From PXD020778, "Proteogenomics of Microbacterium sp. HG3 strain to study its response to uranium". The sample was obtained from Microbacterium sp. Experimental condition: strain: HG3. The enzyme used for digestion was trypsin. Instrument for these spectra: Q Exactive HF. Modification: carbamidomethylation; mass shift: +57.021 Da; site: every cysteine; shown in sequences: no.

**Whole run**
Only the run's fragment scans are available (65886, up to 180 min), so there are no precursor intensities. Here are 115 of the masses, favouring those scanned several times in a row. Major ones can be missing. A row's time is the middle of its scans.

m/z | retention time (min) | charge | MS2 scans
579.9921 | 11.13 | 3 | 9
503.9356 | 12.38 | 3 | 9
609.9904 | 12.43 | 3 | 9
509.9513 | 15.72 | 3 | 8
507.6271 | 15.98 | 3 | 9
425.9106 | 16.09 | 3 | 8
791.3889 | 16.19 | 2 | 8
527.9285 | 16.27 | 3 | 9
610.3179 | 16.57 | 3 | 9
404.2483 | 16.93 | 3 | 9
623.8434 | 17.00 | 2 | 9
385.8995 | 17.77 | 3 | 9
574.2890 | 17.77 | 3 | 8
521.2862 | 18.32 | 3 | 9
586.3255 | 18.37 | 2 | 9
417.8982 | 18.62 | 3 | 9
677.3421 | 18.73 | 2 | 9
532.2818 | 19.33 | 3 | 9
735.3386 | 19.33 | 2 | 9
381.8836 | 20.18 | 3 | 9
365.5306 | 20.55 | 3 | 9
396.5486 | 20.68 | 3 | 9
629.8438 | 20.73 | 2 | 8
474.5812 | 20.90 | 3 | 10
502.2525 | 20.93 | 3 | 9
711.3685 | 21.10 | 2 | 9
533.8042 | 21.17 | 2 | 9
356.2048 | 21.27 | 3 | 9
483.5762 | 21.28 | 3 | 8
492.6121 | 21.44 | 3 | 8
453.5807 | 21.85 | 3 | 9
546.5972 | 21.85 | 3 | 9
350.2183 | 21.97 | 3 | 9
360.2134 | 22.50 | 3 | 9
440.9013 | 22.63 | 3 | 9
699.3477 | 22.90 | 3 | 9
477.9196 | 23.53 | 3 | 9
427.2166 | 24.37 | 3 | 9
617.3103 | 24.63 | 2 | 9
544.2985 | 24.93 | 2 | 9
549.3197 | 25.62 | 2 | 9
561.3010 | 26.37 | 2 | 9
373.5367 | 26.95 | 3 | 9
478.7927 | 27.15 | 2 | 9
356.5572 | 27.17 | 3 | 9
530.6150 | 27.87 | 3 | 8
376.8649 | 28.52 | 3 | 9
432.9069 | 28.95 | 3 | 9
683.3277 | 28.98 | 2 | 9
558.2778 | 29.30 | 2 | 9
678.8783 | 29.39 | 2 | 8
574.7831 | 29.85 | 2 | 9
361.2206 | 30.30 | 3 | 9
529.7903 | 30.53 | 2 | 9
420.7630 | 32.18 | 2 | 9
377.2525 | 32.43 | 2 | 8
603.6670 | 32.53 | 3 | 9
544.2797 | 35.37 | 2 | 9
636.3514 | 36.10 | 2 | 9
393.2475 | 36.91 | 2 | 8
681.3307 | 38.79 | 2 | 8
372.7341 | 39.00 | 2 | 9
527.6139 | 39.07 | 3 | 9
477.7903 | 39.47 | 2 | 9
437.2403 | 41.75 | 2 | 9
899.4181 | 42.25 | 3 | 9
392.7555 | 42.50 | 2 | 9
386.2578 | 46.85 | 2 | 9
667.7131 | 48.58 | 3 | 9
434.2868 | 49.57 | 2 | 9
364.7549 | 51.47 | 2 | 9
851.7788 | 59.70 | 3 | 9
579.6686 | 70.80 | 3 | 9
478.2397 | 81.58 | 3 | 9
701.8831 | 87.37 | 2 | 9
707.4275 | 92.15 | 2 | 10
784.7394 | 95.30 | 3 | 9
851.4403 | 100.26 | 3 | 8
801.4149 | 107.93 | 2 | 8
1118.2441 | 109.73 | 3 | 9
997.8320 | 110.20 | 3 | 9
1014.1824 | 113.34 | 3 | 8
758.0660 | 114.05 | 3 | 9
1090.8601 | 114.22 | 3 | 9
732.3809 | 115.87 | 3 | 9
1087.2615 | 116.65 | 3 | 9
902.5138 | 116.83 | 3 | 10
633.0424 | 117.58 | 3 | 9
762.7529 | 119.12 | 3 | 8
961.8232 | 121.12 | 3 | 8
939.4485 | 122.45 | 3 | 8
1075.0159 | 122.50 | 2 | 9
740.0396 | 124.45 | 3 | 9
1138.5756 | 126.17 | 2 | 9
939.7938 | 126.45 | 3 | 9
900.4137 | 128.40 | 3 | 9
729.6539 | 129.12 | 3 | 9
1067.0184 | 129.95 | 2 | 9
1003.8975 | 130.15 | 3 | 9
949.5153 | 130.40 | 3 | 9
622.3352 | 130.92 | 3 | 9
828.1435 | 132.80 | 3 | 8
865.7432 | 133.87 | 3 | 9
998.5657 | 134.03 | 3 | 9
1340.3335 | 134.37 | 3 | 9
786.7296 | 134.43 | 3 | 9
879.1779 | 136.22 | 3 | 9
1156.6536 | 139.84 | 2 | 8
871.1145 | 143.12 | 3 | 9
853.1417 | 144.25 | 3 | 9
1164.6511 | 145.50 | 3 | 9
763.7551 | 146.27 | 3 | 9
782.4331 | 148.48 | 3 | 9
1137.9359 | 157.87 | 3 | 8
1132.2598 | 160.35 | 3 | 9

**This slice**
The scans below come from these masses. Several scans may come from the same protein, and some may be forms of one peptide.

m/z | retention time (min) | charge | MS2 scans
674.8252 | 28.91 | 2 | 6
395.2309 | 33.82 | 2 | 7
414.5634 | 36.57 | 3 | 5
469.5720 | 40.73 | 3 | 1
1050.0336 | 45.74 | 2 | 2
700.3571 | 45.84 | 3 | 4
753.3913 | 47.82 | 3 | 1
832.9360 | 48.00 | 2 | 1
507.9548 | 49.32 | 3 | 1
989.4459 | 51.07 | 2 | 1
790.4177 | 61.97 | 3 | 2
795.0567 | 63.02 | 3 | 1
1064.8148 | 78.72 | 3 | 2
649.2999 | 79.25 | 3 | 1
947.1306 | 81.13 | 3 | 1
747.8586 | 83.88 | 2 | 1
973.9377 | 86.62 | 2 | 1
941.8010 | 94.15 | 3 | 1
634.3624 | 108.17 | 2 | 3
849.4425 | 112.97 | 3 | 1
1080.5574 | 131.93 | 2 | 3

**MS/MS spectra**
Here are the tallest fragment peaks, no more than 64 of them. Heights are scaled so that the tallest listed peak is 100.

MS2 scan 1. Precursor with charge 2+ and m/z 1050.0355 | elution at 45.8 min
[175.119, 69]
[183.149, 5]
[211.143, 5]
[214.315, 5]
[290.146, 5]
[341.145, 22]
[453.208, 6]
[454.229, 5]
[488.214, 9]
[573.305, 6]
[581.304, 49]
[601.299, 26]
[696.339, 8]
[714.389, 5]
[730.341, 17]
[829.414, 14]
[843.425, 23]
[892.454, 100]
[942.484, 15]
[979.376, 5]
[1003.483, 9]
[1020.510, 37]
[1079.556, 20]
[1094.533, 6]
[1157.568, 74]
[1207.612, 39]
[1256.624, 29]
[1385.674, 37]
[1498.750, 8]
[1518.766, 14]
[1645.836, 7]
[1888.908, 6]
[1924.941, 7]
Best candidate: LPGGEFIEVHQPVDKYDR
Reliability: 95%
Explained peaks:
y1 175.119
y2 290.146
y3 453.208
y4 581.304
y5 696.339
y7 892.454
y8 1020.510
y9 1157.568
y10 1256.624
y11 1385.674
y12 1498.750
y13 1645.836
y16 1888.908
b2 211.143
b5 454.229
b6 601.299
b7 714.389
b8 843.425
b9 942.484
b10 1079.556
b11 1207.612
b14 1518.766
b17 1924.941
y8-NH3 1003.483
a2 183.149
a6 573.305
PGGE internal 341.145
PGGEF internal 488.214

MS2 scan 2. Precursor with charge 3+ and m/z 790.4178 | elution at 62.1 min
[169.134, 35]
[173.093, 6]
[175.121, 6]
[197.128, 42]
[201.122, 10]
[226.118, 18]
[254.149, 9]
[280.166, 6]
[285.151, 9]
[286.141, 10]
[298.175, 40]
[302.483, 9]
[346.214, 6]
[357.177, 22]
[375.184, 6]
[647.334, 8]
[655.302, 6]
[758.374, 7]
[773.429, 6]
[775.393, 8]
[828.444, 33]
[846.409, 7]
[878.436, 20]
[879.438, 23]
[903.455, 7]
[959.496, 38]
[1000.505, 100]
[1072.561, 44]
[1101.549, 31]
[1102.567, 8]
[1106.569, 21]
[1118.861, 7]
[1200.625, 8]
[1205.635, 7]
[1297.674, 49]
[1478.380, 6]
Best candidate: TADKLGEIMLPVTPQQTAEAQK
Reliability: 99%
Explained peaks:
y3 346.214
y6 647.334
y7 775.393
y8 903.455
y9 1000.505
y10 1101.549
y11 1200.625
y12 1297.674
b2 173.093
b8 828.444
b9 959.496
b10 1072.561
y7-NH3 758.374
b6-NH3(2+) 285.151
PV-CO internal 169.134
PV internal 197.128
VT internal 201.122
PQ internal 226.118
PVT-H2O internal 280.166
PVT internal 298.175
PQQTAE internal 655.302

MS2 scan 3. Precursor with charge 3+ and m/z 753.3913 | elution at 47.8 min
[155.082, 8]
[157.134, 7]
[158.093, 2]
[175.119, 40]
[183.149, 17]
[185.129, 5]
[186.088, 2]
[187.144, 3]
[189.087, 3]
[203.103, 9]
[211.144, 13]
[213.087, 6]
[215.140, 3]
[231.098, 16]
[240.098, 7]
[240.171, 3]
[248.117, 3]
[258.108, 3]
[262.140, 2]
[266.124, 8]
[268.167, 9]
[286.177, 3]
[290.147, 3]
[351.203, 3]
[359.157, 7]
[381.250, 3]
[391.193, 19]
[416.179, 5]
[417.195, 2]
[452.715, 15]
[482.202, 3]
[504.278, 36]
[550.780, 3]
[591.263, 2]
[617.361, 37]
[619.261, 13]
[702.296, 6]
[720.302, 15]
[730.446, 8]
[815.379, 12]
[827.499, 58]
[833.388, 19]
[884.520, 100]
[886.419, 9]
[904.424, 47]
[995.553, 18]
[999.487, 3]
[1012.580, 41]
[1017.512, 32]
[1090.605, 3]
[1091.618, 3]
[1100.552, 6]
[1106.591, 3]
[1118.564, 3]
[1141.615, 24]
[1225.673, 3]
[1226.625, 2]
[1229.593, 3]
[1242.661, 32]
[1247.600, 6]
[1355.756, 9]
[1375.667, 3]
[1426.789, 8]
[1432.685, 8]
Best candidate: no reliable match

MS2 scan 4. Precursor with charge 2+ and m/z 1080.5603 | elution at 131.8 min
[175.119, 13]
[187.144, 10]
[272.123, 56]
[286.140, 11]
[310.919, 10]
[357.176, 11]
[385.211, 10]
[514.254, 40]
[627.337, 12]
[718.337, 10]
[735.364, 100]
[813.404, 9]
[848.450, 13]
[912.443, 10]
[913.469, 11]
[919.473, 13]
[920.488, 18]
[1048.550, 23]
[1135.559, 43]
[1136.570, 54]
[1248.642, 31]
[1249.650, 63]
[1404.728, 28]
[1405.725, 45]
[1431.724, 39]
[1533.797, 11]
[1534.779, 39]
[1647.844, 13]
Best candidate: DGVIEIEGVISEALPNAMFR
Reliability: 90%
Explained peaks:
y1 175.119
y6 735.364
y7 848.450
y8 919.473
y10 1135.559
y11 1248.642
y13 1404.728
y14 1533.797
b3 272.123
b4 385.211
b5 514.254
b6 627.337
b8 813.404
y6-NH3 718.337
EGV internal 286.140
y10 13C 1136.570
y13 13C 1405.725

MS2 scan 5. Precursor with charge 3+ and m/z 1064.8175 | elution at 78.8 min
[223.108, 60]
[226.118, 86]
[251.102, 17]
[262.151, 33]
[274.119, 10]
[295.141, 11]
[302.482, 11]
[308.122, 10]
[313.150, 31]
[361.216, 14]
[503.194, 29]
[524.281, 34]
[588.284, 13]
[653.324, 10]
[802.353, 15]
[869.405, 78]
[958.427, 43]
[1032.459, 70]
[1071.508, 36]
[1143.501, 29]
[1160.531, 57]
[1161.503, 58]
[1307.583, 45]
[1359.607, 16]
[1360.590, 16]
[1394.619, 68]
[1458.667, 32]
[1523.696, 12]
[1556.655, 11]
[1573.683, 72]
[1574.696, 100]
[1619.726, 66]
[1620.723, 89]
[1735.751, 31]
Best candidate: SYGIDEHGVLCQVDPQSFQYSEEYVSR
Reliability: 99%
Explained peaks:
y2 262.151
y3 361.216
y4 524.281
y5 653.324
y7 869.405
y8 1032.459
y9 1160.531
y10 1307.583
y11 1394.619
y13 1619.726
b2 251.102
b3 308.122
b9 958.427
b10 1071.508
b12 1359.607
b13 1458.667
b14 1573.683
y9-NH3 1143.501
b14-NH3 1556.655
a2 223.108
PQ internal 226.118
LC internal 274.119
PQS-H2O internal 295.141
PQS internal 313.150
CQVD internal 503.194
b14 13C 1574.696
y13 13C 1620.723

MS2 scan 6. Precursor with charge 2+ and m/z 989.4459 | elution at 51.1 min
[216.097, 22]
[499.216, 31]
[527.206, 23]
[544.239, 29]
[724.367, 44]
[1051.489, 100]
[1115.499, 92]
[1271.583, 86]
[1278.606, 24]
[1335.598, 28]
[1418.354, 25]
Best candidate: TNDNVVGYPM[+15.9949]M[+15.9949]PVYMSK
Reliability: 90%
Explained peaks:
y6 724.367
y9 1115.499
y11 1335.598
b2 216.097
b5 544.239
y11-CH4SO 1271.583
b5-NH3 527.206

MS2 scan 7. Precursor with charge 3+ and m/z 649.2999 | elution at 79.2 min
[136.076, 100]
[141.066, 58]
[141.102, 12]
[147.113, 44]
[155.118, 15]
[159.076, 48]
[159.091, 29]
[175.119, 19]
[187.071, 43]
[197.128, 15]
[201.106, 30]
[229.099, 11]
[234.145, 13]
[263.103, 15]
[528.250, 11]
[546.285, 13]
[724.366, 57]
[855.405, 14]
Best candidate: TNDNVVGYPMMPVYMSK
Reliability: 90%
Explained peaks:
y1 147.113
y2 234.145
y4 528.250
y6 724.366
y7 855.405
PV internal 197.128
PM-CO internal 201.106
PM internal 229.099
immonium Y 136.076

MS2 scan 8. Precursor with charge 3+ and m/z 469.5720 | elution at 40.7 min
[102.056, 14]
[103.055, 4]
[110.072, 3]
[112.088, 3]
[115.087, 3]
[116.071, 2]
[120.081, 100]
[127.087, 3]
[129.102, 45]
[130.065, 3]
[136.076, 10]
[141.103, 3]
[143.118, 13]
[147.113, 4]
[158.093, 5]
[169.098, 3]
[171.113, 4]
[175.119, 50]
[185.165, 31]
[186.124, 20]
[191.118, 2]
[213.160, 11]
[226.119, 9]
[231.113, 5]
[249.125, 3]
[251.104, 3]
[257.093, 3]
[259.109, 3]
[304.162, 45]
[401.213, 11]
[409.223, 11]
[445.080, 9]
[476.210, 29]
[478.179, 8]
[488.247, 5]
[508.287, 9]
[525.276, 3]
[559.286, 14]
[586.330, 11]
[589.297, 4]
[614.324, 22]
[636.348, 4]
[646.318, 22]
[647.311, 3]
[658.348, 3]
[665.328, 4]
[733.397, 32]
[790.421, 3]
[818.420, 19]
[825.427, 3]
Best candidate: GRLESAFGLGDER
Reliability: 99%
Explained peaks:
y1 175.119
y2 304.162
y4 476.210
y5 589.297
y6 646.318
b6 614.324
b8 818.420
y1-NH3 158.093
b5-H2O 525.276
a6 586.330
a8 790.421
GL-CO internal 143.118
GL internal 171.113
immonium E 102.056
immonium R-NH3 112.088
immonium F 120.081

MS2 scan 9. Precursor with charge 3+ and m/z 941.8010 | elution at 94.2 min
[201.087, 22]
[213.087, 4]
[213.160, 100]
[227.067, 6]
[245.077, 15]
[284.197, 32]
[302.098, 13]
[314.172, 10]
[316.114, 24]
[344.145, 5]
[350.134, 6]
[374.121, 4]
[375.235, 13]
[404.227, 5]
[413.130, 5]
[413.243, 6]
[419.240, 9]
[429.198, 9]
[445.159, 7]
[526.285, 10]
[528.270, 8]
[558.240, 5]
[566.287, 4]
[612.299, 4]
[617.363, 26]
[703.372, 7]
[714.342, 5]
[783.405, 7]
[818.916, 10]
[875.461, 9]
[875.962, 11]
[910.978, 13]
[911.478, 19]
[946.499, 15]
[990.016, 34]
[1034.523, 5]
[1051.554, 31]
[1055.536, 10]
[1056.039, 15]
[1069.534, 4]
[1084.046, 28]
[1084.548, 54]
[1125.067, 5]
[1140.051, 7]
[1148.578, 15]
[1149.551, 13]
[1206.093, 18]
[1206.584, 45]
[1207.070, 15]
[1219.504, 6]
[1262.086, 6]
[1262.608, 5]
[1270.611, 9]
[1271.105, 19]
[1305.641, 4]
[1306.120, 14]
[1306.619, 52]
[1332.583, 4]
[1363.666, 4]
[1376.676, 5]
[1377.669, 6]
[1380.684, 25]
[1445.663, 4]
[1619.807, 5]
Best candidate: VLAEDEGMSAALAATAVGDYRDLETVR
Reliability: 99%
Explained peaks:
y3 375.235
y5 617.363
y8 1051.554
y8(2+) 526.285
y10(2+) 612.299
y14(2+) 783.405
y15(2+) 818.916
y16(2+) 875.461
y17(2+) 910.978
y18(2+) 946.499
y19(2+) 990.016
y20(2+) 1055.536
y21(2+) 1084.046
y22(2+) 1148.578
y23(2+) 1206.093
y24(2+) 1270.611
y25(2+) 1306.120
b2 213.160
b3 284.197
b4 413.243
b5 528.270
b7 714.342
y8-NH3 1034.523
y9-NH3 1149.551
y10-NH3 1206.584
y11-NH3 1305.641
y12-NH3 1376.676
y15-NH3 1619.807
y22-NH3(2+) 1140.051
y24-NH3(2+) 1262.086
AE internal 201.087
ED-H2O internal 227.067
ED internal 245.077
DEG internal 302.098
LAE internal 314.172
AED internal 316.114
EDE internal 374.121
LAED internal 429.198
AEDE internal 445.159
y16(2+) 13C 875.962
y17(2+) 13C 911.478
y20(2+) 13C 1056.039
y21(2+) 13C 1084.548
y24(2+) 13C 1271.105
y12-NH3 13C 1377.669
Further peaks fit a co-eluting peptide: GFASIHESDM[+15.9949]QLIPDVTTAYVDPFR [z=3] - y3 419.240, y9 1069.534, b11 1219.504, b12 1332.583, y12 1380.684

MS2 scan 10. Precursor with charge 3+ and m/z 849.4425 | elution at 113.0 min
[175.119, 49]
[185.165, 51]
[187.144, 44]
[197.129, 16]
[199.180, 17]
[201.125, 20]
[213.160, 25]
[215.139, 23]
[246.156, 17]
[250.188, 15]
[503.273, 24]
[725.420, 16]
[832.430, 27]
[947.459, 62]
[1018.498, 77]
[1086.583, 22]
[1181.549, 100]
Best candidate: VLLDQGVVSGIGNIYADESLWAAR
Reliability: 90%
Explained peaks:
y1 175.119
y2 246.156
y4 503.273
y7 832.430
y8 947.459
y9 1018.498
y10 1181.549
b2 213.160
b7 725.420
a2 185.165
SL internal 201.125

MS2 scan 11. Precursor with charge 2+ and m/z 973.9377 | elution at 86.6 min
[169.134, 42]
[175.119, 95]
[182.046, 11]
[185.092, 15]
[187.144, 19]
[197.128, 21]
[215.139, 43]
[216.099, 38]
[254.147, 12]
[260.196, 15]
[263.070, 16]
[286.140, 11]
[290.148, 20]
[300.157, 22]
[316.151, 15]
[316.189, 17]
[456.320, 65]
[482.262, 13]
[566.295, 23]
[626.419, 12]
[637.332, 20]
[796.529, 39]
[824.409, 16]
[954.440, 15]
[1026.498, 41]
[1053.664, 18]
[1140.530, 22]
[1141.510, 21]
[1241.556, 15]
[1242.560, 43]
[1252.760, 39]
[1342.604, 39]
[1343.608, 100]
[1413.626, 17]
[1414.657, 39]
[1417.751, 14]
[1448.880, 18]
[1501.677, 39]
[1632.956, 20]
Best candidate: LADM[+15.9949]SATTDAMWAYIDR
Reliability: 99%
Explained peaks:
y1 175.119
y2 290.148
y4 566.295
y5 637.332
y7 954.440
y9 1140.530
y10 1241.556
y11 1342.604
y12 1413.626
b3 300.157
Further peaks fit a co-eluting peptide: TLTPSPVAQSAVGLGLPVIK [z=2] - b2 215.139, y2 260.196, b3 316.189, y4 456.320, y8 796.529, y11 1053.664, y13 1252.760, y15 1448.880

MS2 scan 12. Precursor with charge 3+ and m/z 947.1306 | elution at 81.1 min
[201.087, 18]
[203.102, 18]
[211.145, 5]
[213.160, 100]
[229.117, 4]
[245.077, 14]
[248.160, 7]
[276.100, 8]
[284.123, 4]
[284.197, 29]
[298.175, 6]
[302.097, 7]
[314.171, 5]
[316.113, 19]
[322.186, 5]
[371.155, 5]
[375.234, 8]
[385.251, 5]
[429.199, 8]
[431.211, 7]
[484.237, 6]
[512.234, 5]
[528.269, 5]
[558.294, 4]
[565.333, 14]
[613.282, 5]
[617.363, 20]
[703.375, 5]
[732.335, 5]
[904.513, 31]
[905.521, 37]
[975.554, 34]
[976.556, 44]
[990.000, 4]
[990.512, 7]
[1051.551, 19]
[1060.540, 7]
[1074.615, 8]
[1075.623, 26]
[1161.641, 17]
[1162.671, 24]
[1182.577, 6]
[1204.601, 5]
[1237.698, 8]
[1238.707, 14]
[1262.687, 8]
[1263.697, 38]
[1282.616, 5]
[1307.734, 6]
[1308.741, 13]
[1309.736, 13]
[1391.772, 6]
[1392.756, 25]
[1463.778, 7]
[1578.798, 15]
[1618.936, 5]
Against scan 9, the neutral mass is about 15.99 Da heavier. Recurring here: that scan's b2, b3, b5, y3, y5 and y8.
Best candidate: VLAEDEGM[+15.9949]SAALAATAVGDYRDLETVR
Reliability: 90%
Explained peaks:
y3 375.234
y5 617.363
y8 1051.551
b2 213.160
b3 284.197
b5 528.269
DEG internal 302.097
LAE internal 314.171
AED internal 316.113
LAED internal 429.199
Further peaks fit a co-eluting peptide: TTIDAETSVAPLEFAVTK [z=2] - b2 203.102, y2 248.160, b4 431.211, y5 565.333, y8 904.513, y9 975.554, y10 1074.615

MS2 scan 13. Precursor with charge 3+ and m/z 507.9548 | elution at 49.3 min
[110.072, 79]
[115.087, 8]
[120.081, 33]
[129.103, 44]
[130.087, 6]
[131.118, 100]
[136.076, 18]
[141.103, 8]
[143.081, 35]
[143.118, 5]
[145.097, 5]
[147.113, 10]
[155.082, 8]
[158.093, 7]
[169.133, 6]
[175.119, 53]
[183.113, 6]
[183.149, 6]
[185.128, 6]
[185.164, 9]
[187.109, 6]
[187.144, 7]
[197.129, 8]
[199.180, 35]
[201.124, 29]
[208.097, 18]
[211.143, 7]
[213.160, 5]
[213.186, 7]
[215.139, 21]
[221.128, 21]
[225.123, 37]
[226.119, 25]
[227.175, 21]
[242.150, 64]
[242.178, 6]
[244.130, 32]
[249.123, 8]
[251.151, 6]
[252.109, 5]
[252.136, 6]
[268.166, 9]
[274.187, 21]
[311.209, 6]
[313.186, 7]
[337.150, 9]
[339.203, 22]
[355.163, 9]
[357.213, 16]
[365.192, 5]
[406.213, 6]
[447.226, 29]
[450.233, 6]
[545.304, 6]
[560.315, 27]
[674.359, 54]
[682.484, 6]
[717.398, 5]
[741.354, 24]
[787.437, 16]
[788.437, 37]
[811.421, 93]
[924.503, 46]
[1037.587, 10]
Best candidate: LQAATLLHNLGSQR
Reliability: 99%
Explained peaks:
y1 175.119
y5 560.315
y6 674.359
y7 811.421
y7(2+) 406.213
y8 924.503
y9 1037.587
b2 242.150
b3 313.186
y1-NH3 158.093
b2-NH3 225.123
AAT-H2O internal 226.119
AAT internal 244.130
AATL internal 357.213
LHN internal 365.192
immonium H 110.072

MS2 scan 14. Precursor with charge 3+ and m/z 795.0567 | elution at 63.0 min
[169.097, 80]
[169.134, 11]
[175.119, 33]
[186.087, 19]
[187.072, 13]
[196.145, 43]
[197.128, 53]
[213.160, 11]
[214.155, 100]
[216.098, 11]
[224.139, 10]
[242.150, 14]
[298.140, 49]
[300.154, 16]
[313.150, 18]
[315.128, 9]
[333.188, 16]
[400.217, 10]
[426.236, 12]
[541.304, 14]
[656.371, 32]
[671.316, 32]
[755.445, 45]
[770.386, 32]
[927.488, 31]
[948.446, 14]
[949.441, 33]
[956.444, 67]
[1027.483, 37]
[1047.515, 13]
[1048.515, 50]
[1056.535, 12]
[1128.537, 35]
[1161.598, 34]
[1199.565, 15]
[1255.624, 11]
Best candidate: GRVTELVGDEQATAGEVAFYDR
Reliability: 99%
Explained peaks:
y1 175.119
y5 671.316
y6 770.386
y8 956.444
y9 1027.483
y10 1128.537
y11 1199.565
b6 656.371
b7 755.445
b9 927.488
b10 1056.535
b12 1255.624
b20(2+) 1047.515
EVA internal 300.154
Further peaks fit a co-eluting peptide: GAGELLVNSIDADGTR [z=2] - b3 186.087, b4 315.128, y3 333.188, y9 948.446

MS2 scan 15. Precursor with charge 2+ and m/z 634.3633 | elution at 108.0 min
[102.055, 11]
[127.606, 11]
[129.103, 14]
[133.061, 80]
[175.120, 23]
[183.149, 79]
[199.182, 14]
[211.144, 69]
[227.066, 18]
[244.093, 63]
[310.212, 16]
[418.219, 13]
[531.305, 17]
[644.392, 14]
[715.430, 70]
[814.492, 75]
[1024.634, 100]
Best candidate: DQPLVAILWGR
Reliability: 99%
Explained peaks:
y1 175.120
y3 418.219
y4 531.305
y5 644.392
y6 715.430
y7 814.492
y9 1024.634
b2 244.093
b2-NH3 227.066
PL-CO internal 183.149
PL internal 211.144
PLV internal 310.212

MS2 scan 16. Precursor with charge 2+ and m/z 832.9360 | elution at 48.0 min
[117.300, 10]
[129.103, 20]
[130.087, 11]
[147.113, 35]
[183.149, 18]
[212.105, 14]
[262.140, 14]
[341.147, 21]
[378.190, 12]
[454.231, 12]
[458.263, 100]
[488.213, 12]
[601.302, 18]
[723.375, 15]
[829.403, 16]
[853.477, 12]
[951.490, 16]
Relative to scan 1, this peptide measures about 434.20 Da lighter. The peaks in common include that scan's b5 and b6. Moved by the same mass: that scan's y5 to 262.140 (y2 here), y7 to 458.263 (y4 here), y9 to 723.375 (y6 here), y11 to 951.490 (y8 here).
Best candidate: LPGGEFIEVHQPVDK
Reliability: 99%
Explained peaks:
y1 147.113
y2 262.140
y4 458.263
y6 723.375
y8 951.490
b5 454.231
b6 601.302
y1-H2O 129.103
y1-NH3 130.087
a2 183.149
PGG internal 212.105
PGGE internal 341.147
PGGEF internal 488.213

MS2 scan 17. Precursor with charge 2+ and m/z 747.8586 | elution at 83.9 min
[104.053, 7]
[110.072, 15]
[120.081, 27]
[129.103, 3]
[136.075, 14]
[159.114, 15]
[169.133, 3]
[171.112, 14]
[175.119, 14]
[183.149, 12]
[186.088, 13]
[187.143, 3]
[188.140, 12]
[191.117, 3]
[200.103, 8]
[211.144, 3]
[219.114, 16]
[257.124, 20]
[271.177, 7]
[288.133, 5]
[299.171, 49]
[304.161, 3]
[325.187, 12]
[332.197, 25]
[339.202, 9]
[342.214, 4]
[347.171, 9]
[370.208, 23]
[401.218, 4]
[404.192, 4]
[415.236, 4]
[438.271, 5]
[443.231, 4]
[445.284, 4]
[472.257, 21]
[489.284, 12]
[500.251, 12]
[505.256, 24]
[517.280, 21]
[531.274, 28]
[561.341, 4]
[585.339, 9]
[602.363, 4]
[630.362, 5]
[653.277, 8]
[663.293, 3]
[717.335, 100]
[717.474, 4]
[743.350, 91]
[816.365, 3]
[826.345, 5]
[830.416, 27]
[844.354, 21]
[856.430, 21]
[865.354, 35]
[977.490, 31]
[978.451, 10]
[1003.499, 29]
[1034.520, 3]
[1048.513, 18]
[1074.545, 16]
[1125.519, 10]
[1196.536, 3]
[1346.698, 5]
Best candidate: unidentified

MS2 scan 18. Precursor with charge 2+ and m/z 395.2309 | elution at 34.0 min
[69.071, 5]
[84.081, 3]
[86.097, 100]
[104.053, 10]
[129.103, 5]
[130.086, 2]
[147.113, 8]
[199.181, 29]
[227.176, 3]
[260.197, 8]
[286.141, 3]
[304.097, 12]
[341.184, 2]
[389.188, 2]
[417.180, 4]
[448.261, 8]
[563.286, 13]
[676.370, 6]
Best candidate: IIDGMIK
Reliability: 99%
Explained peaks:
y1 147.113
y2 260.197
y4 448.261
y5 563.286
y6 676.370
b2 227.176
y1-H2O 129.103
y1-NH3 130.086
a2 199.181
IDG internal 286.141
DGM internal 304.097
IDGM internal 417.180
immonium K-NH3 84.081
immonium L/I 86.097
immonium M 104.053

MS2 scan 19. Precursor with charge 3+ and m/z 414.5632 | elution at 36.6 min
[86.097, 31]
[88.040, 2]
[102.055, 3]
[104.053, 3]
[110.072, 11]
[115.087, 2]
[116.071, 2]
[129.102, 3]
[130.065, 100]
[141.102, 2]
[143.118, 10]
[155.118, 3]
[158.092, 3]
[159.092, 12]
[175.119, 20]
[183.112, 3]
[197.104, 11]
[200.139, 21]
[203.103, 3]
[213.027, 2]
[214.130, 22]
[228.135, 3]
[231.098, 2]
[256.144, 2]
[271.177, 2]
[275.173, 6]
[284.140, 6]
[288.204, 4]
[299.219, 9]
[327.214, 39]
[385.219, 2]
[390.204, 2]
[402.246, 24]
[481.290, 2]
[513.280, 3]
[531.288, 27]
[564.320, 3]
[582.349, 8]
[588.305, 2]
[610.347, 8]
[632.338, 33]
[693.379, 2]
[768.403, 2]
Best candidate: GRIPWTENLR
Reliability: 99%
Explained peaks:
y1 175.119
y2 288.204
y3 402.246
y4 531.288
y5 632.338
b2 214.130
b3 327.214
b5 610.347
y1-NH3 158.092
y2-NH3 271.177
y3-NH3 385.219
y4-H2O 513.280
b2-NH3 197.104
b6-H2O 693.379
a3 299.219
a5 582.349
NL-CO internal 200.139
TE-CO internal 203.103
NL internal 228.135
TE internal 231.098
PW-CO internal 256.144
PW internal 284.140
immonium L/I 86.097
immonium E 102.055
immonium W 159.092

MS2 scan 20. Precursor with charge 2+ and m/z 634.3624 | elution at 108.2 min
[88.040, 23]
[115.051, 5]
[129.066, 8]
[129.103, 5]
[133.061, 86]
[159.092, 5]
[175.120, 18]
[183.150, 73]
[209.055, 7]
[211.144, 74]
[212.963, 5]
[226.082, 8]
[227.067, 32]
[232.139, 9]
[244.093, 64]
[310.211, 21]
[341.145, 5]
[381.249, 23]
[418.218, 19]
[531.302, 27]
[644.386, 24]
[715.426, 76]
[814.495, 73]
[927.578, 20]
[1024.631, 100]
Same precursor as scan 15 and at about the same time. Recurring here: that scan's b2, y1, y3, y4, y5, y6, y7 and y9.
Best candidate: DQPLVAILWGR
Reliability: 99%
Explained peaks:
y1 175.120
y2 232.139
y3 418.218
y4 531.302
y5 644.386
y6 715.426
y7 814.495
y8 927.578
y9 1024.631
b2 244.093
b3 341.145
b2-H2O 226.082
b2-NH3 227.067
a1 88.040
PL-CO internal 183.150
PL internal 211.144
PLV internal 310.211
PLVA internal 381.249
immonium W 159.092

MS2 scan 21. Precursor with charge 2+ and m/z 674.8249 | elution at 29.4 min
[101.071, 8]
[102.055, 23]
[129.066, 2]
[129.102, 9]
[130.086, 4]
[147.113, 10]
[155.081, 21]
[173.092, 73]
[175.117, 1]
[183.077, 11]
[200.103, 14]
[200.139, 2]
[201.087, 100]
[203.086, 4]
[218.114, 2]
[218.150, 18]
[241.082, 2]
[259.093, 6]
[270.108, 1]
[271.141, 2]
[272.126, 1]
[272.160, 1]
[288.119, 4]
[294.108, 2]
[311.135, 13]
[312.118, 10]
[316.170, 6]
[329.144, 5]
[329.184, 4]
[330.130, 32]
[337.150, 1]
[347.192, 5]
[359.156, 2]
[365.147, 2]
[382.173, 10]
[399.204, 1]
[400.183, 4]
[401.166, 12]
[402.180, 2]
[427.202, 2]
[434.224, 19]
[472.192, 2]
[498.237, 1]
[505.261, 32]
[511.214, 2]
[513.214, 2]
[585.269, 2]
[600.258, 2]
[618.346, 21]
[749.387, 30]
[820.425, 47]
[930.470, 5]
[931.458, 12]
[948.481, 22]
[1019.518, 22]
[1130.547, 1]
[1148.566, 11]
Best candidate: AEEAQAMIASEAK
Reliability: 99%
Explained peaks:
y1 147.113
y2 218.150
y3 347.192
y4 434.224
y5 505.261
y6 618.346
y7 749.387
y8 820.425
y9 948.481
y10 1019.518
y11 1148.566
b2 201.087
b3 330.130
b4 401.166
b6 600.258
y1-H2O 129.102
y1-NH3 130.086
y2-H2O 200.139
y3-H2O 329.184
y9-H2O 930.470
y9-NH3 931.458
y11-H2O 1130.547
b2-H2O 183.077
b3-H2O 312.118
b5-H2O 511.214
a2 173.092
AQ internal 200.103
AM internal 203.086
EE-H2O internal 241.082
EE internal 259.093
ASE-H2O internal 270.108
AQA internal 271.141
IAS internal 272.160
ASE internal 288.119
EAQ-H2O internal 311.135
AMI internal 316.170
EAQ internal 329.144
ASEA internal 359.156
EAQA internal 400.183
AQAM internal 402.180
immonium Q 101.071
immonium E 102.055

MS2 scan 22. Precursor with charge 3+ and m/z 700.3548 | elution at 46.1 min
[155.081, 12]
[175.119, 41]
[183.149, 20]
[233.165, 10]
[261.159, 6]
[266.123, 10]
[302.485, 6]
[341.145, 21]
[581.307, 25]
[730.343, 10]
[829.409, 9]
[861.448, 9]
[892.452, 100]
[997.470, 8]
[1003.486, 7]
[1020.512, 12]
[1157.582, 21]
Same neutral mass as scan 1, at another charge and at about the same time. Shared peaks include scan 1's y1, y4, y7 and y8.
Best candidate: LPGGEFIEVHQPVDKYDR
Reliability: 90%
Explained peaks:
y1 175.119
y4 581.307
y7 892.452
y8 1020.512
y8-NH3 1003.486
a2 183.149
PG internal 155.081
FI-CO internal 233.165
FI internal 261.159
HQ internal 266.123
PGGE internal 341.145

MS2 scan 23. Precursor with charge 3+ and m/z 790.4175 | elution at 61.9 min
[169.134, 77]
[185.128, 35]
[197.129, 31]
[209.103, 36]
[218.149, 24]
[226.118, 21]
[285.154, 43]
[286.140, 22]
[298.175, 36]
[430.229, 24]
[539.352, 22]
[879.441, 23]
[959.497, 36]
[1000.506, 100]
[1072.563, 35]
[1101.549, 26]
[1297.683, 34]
Same precursor as scan 2 and at about the same time. The peaks in common include scan 2's b9, b10, y9, y10 and y12.
Best candidate: TADKLGEIMLPVTPQQTAEAQK
Reliability: 60%
Competing matches: anything else (40%)
Explained peaks:
y9 1000.506
y10 1101.549
y12 1297.683
b9 959.497
b10 1072.563
b6-NH3(2+) 285.154
PV-CO internal 169.134
PV internal 197.129
PQ internal 226.118
PVT internal 298.175

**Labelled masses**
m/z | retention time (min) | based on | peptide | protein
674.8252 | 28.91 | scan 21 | AEEAQAMIASEAK | -
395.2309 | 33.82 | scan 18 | IIDGMIK | Cytochrome bc1 complex cytochrome b subunit (A0AAD3X5L8)
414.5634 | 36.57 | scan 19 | GRIPWTENLR | Cytochrome bc1 complex cytochrome b subunit (A0AAD3X5L8)
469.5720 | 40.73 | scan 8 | GRLESAFGLGDER | -
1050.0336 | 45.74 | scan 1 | LPGGEFIEVHQPVDKYDR | Cytochrome bc1 complex cytochrome b subunit (A0AAD3X5L8)
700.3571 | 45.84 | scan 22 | LPGGEFIEVHQPVDKYDR | Cytochrome bc1 complex cytochrome b subunit (A0AAD3X5L8)
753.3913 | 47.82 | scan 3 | no label | -
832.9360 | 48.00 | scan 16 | LPGGEFIEVHQPVDK | Cytochrome bc1 complex cytochrome b subunit (A0AAD3X5L8)
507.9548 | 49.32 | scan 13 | LQAATLLHNLGSQR | -
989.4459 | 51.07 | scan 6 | TNDNVVGYPM[+15.9949]M[+15.9949]PVYMSK | Cytochrome bc1 complex cytochrome b subunit (A0AAD3X5L8)
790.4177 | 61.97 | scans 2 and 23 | TADKLGEIMLPVTPQQTAEAQK | -
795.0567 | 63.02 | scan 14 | GRVTELVGDEQATAGEVAFYDR | -
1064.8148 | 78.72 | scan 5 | SYGIDEHGVLCQVDPQSFQYSEEYVSR | -
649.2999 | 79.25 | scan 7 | TNDNVVGYPMMPVYMSK | Cytochrome bc1 complex cytochrome b subunit (A0AAD3X5L8)
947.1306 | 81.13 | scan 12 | VLAEDEGM[+15.9949]SAALAATAVGDYRDLETVR | -
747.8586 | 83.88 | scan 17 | no label | -
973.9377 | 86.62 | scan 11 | LADM[+15.9949]SATTDAMWAYIDR | -
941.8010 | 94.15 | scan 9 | VLAEDEGMSAALAATAVGDYRDLETVR | -
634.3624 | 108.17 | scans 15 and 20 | DQPLVAILWGR | -
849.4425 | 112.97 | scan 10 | VLLDQGVVSGIGNIYADESLWAAR | mutM
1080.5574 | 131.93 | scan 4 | DGVIEIEGVISEALPNAMFR | infA

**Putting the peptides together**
- Scans 1, 6, 7, 16, 18, 19 and 22: 5 peptides of Cytochrome bc1 complex cytochrome b subunit (F6W70_10200, A0AAD3X5L8, Microbacterium maritypicum). These scans cover residues 186-192, 256-272, 467-484 and 504-513 of its 603 residues.